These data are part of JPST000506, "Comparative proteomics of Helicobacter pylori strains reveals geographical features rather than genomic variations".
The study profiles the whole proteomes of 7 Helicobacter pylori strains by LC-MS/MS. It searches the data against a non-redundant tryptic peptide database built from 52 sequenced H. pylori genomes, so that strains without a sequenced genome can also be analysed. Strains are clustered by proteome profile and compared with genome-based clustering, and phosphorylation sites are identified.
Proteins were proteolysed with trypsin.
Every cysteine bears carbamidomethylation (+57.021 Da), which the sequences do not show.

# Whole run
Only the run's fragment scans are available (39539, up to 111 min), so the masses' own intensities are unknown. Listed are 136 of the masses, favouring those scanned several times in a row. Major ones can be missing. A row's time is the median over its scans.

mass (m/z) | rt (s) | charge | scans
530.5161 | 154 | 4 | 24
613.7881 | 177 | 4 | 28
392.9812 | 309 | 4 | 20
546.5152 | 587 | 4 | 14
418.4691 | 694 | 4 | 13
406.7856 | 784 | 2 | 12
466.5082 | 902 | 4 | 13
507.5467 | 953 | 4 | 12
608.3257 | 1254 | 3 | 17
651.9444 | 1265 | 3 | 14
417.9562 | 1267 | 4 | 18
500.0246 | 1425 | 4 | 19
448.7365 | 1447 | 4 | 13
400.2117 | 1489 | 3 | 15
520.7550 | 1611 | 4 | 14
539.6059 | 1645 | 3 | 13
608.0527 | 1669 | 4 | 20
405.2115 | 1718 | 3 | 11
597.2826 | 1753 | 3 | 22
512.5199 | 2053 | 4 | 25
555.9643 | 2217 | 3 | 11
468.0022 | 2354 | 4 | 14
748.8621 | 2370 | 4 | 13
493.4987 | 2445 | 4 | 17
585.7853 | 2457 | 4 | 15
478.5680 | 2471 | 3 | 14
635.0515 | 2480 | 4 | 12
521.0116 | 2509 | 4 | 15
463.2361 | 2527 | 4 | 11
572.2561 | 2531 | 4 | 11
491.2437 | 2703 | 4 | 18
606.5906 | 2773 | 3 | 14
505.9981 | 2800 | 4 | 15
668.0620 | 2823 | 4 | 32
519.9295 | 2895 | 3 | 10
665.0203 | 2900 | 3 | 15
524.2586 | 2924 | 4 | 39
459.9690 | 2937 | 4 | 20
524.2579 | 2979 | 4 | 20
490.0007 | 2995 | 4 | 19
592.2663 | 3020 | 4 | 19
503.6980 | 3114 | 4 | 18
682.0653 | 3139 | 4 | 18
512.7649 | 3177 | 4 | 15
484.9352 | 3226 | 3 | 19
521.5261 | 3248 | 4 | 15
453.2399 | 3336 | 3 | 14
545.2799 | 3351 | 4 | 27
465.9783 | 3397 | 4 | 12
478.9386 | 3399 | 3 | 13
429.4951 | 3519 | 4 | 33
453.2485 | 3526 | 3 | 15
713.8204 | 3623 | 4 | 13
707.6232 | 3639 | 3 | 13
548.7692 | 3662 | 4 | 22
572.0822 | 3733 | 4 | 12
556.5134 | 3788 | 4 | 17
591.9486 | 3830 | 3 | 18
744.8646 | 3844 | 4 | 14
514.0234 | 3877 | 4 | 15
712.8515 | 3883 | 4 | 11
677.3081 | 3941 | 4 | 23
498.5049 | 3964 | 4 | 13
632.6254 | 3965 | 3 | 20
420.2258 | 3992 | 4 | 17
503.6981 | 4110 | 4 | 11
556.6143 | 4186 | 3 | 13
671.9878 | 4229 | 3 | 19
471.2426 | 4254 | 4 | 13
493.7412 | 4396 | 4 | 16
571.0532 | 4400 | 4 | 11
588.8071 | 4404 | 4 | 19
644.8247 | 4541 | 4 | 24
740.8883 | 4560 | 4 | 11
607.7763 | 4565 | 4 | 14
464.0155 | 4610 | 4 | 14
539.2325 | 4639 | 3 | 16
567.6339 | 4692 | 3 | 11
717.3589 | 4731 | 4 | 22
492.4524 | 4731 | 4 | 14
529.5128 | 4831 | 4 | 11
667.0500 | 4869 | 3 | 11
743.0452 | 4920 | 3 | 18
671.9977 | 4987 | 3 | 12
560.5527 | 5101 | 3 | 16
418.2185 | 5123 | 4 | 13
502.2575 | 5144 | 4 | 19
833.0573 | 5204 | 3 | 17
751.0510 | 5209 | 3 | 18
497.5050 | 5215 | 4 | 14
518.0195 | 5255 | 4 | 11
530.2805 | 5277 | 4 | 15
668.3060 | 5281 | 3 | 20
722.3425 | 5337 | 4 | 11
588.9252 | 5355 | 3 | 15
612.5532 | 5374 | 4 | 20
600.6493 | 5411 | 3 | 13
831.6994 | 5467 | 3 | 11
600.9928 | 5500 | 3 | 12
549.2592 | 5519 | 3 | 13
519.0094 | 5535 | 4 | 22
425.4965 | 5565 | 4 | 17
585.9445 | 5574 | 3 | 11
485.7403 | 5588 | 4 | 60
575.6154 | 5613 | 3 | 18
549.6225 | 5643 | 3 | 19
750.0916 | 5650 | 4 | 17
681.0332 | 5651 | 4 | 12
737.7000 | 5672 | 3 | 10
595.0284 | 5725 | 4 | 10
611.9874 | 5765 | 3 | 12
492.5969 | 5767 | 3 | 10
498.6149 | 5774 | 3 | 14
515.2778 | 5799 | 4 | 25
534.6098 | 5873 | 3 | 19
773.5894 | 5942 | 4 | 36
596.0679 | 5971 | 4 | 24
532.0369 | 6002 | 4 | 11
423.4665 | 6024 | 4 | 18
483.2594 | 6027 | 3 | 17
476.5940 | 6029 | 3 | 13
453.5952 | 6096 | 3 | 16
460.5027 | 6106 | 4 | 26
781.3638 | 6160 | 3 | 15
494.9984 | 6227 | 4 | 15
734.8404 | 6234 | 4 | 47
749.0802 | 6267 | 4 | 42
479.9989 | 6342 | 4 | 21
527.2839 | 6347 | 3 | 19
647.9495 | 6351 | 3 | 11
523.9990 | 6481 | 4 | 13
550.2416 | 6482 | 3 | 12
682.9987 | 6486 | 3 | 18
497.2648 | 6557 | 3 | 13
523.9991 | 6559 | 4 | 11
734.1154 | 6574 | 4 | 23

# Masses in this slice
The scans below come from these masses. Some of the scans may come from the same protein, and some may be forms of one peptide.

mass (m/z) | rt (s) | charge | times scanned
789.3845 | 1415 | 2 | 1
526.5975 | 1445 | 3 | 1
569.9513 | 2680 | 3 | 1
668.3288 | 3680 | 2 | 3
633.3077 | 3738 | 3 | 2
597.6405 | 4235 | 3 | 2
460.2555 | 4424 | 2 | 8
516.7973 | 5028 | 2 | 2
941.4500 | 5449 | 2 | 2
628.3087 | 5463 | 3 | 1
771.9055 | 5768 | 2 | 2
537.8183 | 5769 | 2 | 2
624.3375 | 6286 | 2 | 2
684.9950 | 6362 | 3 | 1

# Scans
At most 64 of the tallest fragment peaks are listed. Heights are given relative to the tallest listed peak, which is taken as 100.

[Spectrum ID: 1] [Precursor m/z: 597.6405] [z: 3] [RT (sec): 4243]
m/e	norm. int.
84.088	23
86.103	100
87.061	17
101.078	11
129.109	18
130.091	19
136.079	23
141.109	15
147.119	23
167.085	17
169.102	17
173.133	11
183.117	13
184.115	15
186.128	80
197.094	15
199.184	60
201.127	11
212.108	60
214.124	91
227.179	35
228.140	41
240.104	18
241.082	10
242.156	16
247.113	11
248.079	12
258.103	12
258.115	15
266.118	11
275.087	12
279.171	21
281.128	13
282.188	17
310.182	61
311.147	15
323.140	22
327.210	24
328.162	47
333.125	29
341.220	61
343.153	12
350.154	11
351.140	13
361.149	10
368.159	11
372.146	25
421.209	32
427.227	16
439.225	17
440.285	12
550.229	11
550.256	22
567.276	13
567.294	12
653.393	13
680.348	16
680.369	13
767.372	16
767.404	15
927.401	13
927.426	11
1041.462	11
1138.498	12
Rank 1: LLNVNVPNCSLQEYK
Match probability: 0.99
Source protein: 5'-nucleotidase SurE (surE, Q9ZKS0)
Fragment assignments:
- y2, 310.182
- b3, 341.220
- a2, 199.184
- internal NVN, 328.162
- b2, 227.179
- y3-H2O, 421.209
- y4-NH3, 550.256
- y1-NH3, 130.091
- y3, 439.225
- internal NVNV, 427.227
- y6, 767.404
- y4, 567.276
- y5, 680.369
- b6, 653.393
- y9, 1138.498
- b4, 440.285
- y7, 927.426
- y8, 1041.462

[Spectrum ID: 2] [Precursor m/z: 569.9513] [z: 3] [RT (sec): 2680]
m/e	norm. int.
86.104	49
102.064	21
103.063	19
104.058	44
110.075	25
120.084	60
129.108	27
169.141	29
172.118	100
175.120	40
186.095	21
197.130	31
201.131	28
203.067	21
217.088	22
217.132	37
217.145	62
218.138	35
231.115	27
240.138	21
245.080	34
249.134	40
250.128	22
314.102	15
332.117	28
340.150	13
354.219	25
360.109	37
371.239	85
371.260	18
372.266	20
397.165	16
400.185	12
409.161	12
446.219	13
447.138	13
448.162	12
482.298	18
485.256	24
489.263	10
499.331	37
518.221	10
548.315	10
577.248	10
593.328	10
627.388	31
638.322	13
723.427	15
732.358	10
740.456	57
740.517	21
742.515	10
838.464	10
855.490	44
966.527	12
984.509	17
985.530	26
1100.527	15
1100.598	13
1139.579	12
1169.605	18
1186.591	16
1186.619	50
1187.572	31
Rank 1: MIEFSDEDLQKPVR as its M+1 isotope
Match probability: 0.99
Source protein: NifU family protein (AA973_06865, A0A086RRN0)
Fragment assignments:
- y3, 371.239
- y6, 740.456
- y10, 1186.619
- y7, 855.490
- y1, 175.120
- a2, 217.132
- y4, 499.331
- y5, 627.388
- y3-NH3, 354.219
- y4-NH3, 482.298
- y10-NH3, 1169.605
- y8, 984.509
- y6-NH3, 723.427
- internal SDED, 447.138
- y8-H2O, 966.527
- y7-NH3, 838.464

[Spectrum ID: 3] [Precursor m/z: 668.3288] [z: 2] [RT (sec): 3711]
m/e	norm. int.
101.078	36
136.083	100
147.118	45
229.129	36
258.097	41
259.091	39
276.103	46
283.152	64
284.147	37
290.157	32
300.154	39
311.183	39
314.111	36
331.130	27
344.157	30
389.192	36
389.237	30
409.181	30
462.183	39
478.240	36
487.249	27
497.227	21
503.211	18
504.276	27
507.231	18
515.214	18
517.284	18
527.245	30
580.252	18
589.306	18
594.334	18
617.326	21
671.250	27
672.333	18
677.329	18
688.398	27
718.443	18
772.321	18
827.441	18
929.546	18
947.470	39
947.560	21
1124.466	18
Rank 1: M(ox)QLCVALDLEK
Match probability: 0.99
Source protein: Orotidine 5'-phosphate decarboxylase (pyrF, A0ABD7CAT5)
Fragment assignments:
- b2, 276.103
- y1, 147.118
- b2-H2O, 258.097
- b8, 947.470
- b3, 389.192
- y3, 389.237
- y6, 688.398
- y4-NH3, 487.249
- y4, 504.276

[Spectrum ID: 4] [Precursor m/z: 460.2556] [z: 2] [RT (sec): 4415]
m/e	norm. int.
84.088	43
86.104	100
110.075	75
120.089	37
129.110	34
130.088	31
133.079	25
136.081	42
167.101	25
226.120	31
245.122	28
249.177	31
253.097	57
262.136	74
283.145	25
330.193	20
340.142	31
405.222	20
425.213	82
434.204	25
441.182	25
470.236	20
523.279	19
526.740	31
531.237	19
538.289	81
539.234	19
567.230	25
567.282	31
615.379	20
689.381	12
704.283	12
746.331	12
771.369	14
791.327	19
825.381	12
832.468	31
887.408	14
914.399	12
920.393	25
Rank 1: none found

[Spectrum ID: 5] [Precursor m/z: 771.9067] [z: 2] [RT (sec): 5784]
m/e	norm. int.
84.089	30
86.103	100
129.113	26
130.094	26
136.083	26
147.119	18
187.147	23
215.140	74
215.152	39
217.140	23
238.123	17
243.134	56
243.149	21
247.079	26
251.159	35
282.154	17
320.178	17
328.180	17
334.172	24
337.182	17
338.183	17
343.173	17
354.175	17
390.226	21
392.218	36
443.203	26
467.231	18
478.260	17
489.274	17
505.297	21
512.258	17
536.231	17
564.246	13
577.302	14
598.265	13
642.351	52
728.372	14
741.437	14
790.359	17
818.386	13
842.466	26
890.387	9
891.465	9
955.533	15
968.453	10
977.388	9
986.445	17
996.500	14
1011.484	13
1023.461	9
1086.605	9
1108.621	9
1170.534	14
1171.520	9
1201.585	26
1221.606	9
Rank 1: LEVDMLTVHLSSAK
Match probability: 0.99
Source protein: Orotidine 5'-phosphate decarboxylase (pyrF, A0ABD7CAT5)
Fragment assignments:
- a2, 215.140
- b2, 243.134
- y6, 642.351
- y4, 392.218
- y8, 842.466
- y11, 1201.585
- y5, 505.297
- internal TVH, 338.183
- y9, 955.533
- y7, 741.437
- y10, 1086.605

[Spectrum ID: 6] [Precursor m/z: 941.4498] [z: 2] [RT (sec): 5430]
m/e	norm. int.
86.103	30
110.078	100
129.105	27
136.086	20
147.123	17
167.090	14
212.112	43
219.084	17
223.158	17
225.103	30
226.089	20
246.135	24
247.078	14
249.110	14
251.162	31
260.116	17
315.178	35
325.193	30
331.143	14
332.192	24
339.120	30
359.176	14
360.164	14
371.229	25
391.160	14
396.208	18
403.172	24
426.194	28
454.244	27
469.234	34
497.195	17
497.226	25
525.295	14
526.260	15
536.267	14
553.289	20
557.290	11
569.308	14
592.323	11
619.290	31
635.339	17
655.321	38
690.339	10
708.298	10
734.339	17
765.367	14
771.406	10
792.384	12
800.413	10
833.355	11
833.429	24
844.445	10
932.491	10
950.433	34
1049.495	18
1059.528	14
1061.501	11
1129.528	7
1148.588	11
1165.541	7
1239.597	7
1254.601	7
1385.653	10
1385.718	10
Rank 1: MDIHPNLEVVCLENAK
Match probability: 0.99
Source protein: NifU family protein (AA973_06865, A0A086RRN0)
Fragment assignments:
- y3-NH3, 315.178
- b8, 950.433
- internal PNL, 325.193
- y1-H2O, 129.105
- b4, 497.226
- y3, 332.192
- internal CLE, 403.172
- y7, 833.429
- b9, 1049.495
- y6, 734.339
- a2, 219.084
- b2, 247.078
- internal VVC, 359.176
- b3, 360.164
- y9, 1061.501
- y5-NH3, 557.290
- b10, 1148.588
- b6, 708.298
- y8, 932.491
- y12, 1385.718

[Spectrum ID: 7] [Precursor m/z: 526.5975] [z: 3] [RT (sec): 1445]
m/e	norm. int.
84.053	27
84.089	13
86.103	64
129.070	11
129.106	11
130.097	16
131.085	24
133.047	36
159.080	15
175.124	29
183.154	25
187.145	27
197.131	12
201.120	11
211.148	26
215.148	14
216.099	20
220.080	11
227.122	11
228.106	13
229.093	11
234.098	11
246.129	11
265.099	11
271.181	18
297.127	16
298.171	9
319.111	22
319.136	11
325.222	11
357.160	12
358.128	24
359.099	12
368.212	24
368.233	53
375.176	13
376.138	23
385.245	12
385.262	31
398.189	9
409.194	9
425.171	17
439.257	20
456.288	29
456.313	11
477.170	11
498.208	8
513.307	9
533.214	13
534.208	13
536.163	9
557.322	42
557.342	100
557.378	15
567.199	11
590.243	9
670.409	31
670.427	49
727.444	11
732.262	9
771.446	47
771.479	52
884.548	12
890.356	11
Rank 1: SACSQCITITAPLR
Match probability: 0.99
Source protein: 5'-nucleotidase SurE (surE, Q9ZKS0)
Fragment assignments:
- y5, 557.342
- y3-NH3, 368.233
- y7, 771.479
- y6, 670.427
- immonium C(cam), 133.047
- y3, 385.262
- y1, 175.124
- y4, 456.288
- a2, 131.085
- internal CSQ, 376.138
- b3, 319.111
- y4-NH3, 439.257
- y2-NH3, 271.181
- b2, 159.080
- internal CIT, 375.176
- b5, 534.208
- internal CIT-H2O, 357.160
- y8, 884.548
- b8-H2O, 890.356
- internal CSQC, 536.163

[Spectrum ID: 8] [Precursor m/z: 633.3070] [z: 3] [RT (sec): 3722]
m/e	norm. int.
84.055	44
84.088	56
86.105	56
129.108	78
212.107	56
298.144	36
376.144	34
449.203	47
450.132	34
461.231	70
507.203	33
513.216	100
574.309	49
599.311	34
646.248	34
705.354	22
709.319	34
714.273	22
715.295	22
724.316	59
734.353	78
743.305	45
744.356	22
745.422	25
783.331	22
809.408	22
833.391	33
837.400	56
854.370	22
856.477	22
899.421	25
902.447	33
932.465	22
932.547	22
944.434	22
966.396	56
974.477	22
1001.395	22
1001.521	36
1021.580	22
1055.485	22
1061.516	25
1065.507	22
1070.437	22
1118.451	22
Relative to scan 6, this peptide measures about 16.01 Da heavier. The peaks in common include scan 6's y6 and y9. Moved by the same mass: that scan's b6 to 724.316, b9 to 1065.507.
Rank 1: M(ox)DIHPNLEVVCLENAK
Match probability: 0.99
Source protein: NifU family protein (AA973_06865, A0A086RRN0)
Fragment assignments:
- b4, 513.216
- y6, 734.353
- y4, 461.231
- b6, 724.316
- b7, 837.400
- b8, 966.396
- y5, 574.309
- b4-CH4SO, 449.203
- b3, 376.144
- y7, 833.391
- y9, 1061.516
- y14-H2O^2+, 809.408
- y8, 932.465
- b9, 1065.507

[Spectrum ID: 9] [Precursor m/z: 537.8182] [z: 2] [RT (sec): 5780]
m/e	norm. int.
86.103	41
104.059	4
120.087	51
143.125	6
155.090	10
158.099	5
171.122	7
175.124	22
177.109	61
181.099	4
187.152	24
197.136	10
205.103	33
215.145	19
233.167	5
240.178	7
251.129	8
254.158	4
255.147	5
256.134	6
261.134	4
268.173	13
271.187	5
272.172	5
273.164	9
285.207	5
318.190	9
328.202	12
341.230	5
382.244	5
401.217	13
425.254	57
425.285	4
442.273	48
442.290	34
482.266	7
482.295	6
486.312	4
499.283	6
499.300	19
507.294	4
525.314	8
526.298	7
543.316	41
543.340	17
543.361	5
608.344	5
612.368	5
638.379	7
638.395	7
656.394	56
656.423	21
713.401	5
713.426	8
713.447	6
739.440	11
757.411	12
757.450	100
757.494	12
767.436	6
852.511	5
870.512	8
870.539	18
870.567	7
Rank 1: GFLTLTPGIR
Match probability: 0.99
Source protein: a variant or close relative of Orotidine 5'-phosphate decarboxylase (pyrF, A0ABD7CAT5)
Fragment assignments:
- y7, 757.450
- a2, 177.109
- y4-NH3, 425.254
- y4, 442.273
- y5, 543.316
- b2, 205.103
- internal LT-CO, 187.152
- y1, 175.124
- y6, 656.423
- internal LT, 215.145
- y8, 870.539
- internal PGI, 268.173
- b4-H2O, 401.217
- y3-NH3, 328.202
- y7-H2O, 739.440
- internal LT-H2O, 197.136
- b3, 318.190
- y5-H2O, 525.314
- y6-H2O, 638.395
- y5-NH3, 526.298
- internal TPG, 256.134
- y2-NH3, 271.187
- y1-NH3, 158.099
- y5^2+, 272.172
- y8-H2O, 852.511

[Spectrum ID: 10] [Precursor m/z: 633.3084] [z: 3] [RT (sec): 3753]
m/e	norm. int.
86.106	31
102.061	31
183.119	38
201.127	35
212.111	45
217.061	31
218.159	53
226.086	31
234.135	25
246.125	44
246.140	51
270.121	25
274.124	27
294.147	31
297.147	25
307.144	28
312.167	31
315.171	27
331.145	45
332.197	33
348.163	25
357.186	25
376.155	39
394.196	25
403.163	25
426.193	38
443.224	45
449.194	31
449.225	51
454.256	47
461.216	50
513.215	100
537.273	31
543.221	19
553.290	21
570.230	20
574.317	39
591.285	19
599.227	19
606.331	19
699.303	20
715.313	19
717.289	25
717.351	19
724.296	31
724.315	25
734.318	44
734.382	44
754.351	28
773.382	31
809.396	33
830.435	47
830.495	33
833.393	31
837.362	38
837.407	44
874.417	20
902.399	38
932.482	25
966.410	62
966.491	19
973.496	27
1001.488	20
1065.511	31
Same precursor as scan 8. The peaks in common include that scan's b4, b6, b7, b8, b9, y5, y7 and y8.
Rank 1: M(ox)DIHPNLEVVCLENAK
Match probability: 0.99
Source protein: NifU family protein (AA973_06865, A0A086RRN0)
Fragment assignments:
- b4, 513.215
- b8, 966.410
- y4-H2O, 443.224
- b7, 837.407
- b3, 376.155
- y5, 574.317
- y2-NH3, 201.127
- y3, 332.197
- y14-H2O^2+, 809.396
- y7, 833.393
- b9, 1065.511
- y3-NH3, 315.171
- a3, 348.163
- internal CLE, 403.163
- b6, 724.315
- y8, 932.482
- y6-NH3, 717.351

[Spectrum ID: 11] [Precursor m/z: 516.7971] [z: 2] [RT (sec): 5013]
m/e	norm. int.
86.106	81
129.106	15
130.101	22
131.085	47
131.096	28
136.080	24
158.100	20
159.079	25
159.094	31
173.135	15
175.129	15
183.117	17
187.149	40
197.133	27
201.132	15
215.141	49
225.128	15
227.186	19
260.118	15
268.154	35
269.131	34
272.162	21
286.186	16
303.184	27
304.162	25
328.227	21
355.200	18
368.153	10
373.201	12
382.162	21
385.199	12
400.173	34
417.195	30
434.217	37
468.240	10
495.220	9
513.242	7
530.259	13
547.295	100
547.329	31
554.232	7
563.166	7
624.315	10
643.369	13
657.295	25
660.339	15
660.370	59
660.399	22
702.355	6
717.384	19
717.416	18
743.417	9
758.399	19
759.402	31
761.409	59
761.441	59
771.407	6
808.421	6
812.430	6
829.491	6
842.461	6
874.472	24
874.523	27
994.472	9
Rank 1: SALTILMQR
Match probability: 0.99
Source protein: Orotidine 5'-phosphate decarboxylase (pyrF, A0ABD7CAT5)
Fragment assignments:
- y4, 547.295
- y6, 761.441
- a2, 131.085
- y3, 434.217
- y3-NH3, 417.195
- y2, 303.184
- y7, 874.523
- b2, 159.079
- y5, 660.399
- b3, 272.162
- internal LTI, 328.227
- b4-H2O, 355.200
- y5-NH3, 643.369
- y4-NH3, 530.259
- b4, 373.201
- y6-H2O, 743.417

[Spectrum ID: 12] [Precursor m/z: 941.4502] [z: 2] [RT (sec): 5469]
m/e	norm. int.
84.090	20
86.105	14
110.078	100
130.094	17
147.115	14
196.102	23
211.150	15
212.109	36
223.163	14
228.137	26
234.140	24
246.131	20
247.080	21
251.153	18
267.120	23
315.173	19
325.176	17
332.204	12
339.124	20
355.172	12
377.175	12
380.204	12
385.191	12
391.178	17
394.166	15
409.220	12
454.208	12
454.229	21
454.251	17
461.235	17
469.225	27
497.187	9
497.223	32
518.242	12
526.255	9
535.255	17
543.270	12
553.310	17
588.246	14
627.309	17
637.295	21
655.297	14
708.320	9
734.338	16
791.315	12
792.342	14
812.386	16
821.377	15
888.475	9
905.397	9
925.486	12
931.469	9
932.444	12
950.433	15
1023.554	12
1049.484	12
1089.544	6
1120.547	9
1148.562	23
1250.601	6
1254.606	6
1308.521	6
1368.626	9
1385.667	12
Same precursor as scan 6. Recurring here: scan 6's b2, b4, b8, b9 and y6.
Rank 1: MDIHPNLEVVCLENAK
Match probability: 0.99
Source protein: NifU family protein (AA973_06865, A0A086RRN0)
Fragment assignments:
- b4, 497.223
- a4, 469.225
- b10, 1148.562
- b2, 247.080
- internal PNLE, 454.229
- y3-NH3, 315.173
- y4, 461.235
- y6, 734.338
- b7, 821.377
- b8, 950.433
- y1, 147.115
- b9, 1049.484
- y12, 1385.667
- y3, 332.204
- prec-H2O^2+, 932.444
- b6, 708.320

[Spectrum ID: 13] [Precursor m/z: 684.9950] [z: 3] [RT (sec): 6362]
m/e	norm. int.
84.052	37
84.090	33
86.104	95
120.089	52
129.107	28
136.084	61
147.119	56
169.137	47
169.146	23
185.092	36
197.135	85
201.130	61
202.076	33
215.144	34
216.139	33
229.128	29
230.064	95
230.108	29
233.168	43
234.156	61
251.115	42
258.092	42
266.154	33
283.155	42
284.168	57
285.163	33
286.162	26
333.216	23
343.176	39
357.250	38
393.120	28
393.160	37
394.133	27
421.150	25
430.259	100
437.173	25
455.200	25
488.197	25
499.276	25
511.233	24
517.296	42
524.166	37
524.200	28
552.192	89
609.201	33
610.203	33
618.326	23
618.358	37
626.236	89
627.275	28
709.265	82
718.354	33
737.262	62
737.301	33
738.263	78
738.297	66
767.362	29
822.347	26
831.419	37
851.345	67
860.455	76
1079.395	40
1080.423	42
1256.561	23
Rank 1: unknown

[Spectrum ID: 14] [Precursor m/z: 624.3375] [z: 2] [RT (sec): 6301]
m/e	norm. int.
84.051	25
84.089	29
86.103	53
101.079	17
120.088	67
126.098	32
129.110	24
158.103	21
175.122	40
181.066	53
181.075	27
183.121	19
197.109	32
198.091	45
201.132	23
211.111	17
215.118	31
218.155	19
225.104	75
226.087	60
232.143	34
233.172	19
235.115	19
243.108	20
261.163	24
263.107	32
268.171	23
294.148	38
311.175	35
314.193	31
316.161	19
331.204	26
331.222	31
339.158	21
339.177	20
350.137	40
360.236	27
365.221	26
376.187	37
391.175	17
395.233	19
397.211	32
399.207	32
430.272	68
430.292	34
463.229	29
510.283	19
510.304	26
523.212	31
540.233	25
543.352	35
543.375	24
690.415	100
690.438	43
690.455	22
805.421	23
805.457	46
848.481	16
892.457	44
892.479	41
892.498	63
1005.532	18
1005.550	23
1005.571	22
Rank 1: QNLSDFIVVGR
Match probability: 0.99
Source protein: Orotidine 5'-phosphate decarboxylase (pyrF, A0ABD7CAT5)
Fragment assignments:
- b2-H2O, 225.104
- y4, 430.272
- b2-NH3, 226.087
- y7, 805.457
- y6, 690.438
- y8, 892.479
- y1, 175.122
- internal SDF, 350.137
- internal DFI, 376.187
- y5, 543.352
- y2, 232.143
- a2, 215.118
- y3-NH3, 314.193
- y3, 331.204
- b5-H2O, 540.233
- immonium R, 129.110
- y9, 1005.571
- b3-NH3, 339.158
- b2, 243.108

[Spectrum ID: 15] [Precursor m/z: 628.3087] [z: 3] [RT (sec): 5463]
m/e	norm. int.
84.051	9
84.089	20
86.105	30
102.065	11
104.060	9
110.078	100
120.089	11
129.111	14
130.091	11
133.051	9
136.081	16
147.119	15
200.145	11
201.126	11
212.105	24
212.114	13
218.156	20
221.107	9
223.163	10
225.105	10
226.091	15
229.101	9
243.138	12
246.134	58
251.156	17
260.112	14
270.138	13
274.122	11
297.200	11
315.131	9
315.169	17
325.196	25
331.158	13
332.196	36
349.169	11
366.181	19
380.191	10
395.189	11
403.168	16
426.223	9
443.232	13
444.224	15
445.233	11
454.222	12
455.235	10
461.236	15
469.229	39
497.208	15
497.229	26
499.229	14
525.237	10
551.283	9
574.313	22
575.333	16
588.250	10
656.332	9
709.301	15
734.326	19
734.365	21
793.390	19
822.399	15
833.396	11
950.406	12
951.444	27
Against scan 12, the neutral mass is about 1.02 Da heavier. The peaks in common include scan 12's y1, y3 and y4. Moved by the same mass: scan 12's b7 to 822.399, b8 to 951.444.
Rank 1: MDIHPN(deam)LEVVCLENAK
Match probability: 0.95
Source protein: NifU family protein (AA973_06865, A0A086RRN0)
Fragment assignments:
- a4, 469.229
- y3, 332.196
- b8, 951.444
- y5, 574.313
- y6, 734.365
- y2, 218.156
- internal DIH, 366.181
- y3-NH3, 315.169
- b7-NH3^2+, 403.168
- b6, 709.301
- y1, 147.119
- b4, 497.208
- b7, 822.399
- y4, 461.236
- y4-NH3, 444.224
- y4-H2O, 443.232
- y1-NH3, 130.091
- y2-H2O, 200.145
- y2-NH3, 201.126
- y7, 833.396
- internal ENA, 315.131

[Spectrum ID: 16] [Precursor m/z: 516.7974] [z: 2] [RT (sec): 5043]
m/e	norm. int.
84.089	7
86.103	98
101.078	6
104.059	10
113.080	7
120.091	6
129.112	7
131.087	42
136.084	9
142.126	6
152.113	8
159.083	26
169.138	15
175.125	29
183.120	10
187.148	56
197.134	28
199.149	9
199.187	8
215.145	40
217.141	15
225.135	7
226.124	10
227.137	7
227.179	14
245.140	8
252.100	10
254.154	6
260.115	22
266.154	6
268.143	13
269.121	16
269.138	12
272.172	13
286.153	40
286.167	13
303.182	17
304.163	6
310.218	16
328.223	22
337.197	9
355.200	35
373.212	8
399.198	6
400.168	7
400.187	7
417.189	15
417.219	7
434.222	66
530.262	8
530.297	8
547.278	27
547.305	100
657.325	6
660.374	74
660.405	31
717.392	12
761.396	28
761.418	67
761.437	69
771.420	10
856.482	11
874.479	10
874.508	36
The same precursor as scan 11. Shared peaks include scan 11's b2, y2, y3, y4, y6 and y7.
Rank 1: SALTILMQR
Match probability: 0.99
Source protein: Orotidine 5'-phosphate decarboxylase (pyrF, A0ABD7CAT5)
Fragment assignments:
- y4, 547.305
- y5, 660.374
- y6, 761.437
- y3, 434.222
- a2, 131.087
- y2-NH3, 286.153
- y7, 874.508
- b4-H2O, 355.200
- y1, 175.125
- b2, 159.083
- internal LTI, 328.223
- y2, 303.182
- internal LTI-H2O, 310.218
- y3-NH3, 417.189
- b3, 272.172
- b4, 373.212
- y4-NH3, 530.262
- immonium R, 129.112
- b3-H2O, 254.154

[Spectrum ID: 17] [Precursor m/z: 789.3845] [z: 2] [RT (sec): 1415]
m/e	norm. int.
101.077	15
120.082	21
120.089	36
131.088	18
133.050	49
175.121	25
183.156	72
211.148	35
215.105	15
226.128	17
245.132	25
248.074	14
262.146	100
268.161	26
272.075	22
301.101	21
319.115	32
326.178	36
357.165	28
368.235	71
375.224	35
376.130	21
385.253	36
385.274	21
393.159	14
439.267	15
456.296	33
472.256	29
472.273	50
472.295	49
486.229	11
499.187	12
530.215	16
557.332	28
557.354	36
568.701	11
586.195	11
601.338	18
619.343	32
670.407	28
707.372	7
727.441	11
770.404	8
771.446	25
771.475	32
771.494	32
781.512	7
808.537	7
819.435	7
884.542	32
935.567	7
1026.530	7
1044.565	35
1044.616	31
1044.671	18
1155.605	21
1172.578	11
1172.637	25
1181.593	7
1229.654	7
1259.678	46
Same neutral mass as scan 7, in a different charge state. The peaks in common include scan 7's b3, y1, y3, y4, y5, y7 and y8.
Rank 1: SACSQCITITAPLR
Match probability: 0.99
Source protein: 5'-nucleotidase SurE (surE, Q9ZKS0)
Fragment assignments:
- y3-NH3, 368.235
- y11, 1259.678
- y3, 385.253
- y9, 1044.565
- y4, 456.296
- y7, 771.475
- y8, 884.542
- b3, 319.115
- y5, 557.332
- y6, 670.407
- y1, 175.121
- y10, 1172.637
- b3-H2O, 301.101
- internal CSQ, 376.130
- y10-NH3, 1155.605
- y4-NH3, 439.267
- y9-H2O, 1026.530

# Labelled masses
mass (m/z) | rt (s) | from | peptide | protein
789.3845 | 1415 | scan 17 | SACSQCITITAPLR | surE
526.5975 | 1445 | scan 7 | SACSQCITITAPLR | surE
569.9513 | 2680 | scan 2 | MIEFSDEDLQKPVR as its M+1 isotope | NifU family protein (A0A086RRN0)
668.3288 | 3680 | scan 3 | M(ox)QLCVALDLEK | pyrF
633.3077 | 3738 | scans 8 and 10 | M(ox)DIHPNLEVVCLENAK | NifU family protein (A0A086RRN0)
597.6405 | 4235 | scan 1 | LLNVNVPNCSLQEYK | surE
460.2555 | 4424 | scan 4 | unknown | -
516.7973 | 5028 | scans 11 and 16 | SALTILMQR | pyrF
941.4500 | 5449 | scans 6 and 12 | MDIHPNLEVVCLENAK | NifU family protein (A0A086RRN0)
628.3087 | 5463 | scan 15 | MDIHPN(deam)LEVVCLENAK | NifU family protein (A0A086RRN0)
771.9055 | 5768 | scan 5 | LEVDMLTVHLSSAK | pyrF
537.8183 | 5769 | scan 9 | GFLTLTPGIR | a variant or close relative of pyrF
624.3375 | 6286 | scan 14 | QNLSDFIVVGR | pyrF
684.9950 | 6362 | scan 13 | unknown | -

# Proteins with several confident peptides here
- Scans 1, 7 and 17: 2 peptides of 5'-nucleotidase SurE (surE, Q9ZKS0). These scans cover residues 40-53 and 169-183 of its 267 residues.
- Scans 2, 6, 8, 10, 12 and 15: 2 peptides of NifU family protein (AA973_06865, A0A086RRN0). These scans cover residues 1-14 and 69-84 of its 89 residues.
- Scans 3, 5, 9, 11, 14 and 16: 5 peptides of Orotidine 5'-phosphate decarboxylase (pyrF, A0ABD7CAT5) or of its close relatives.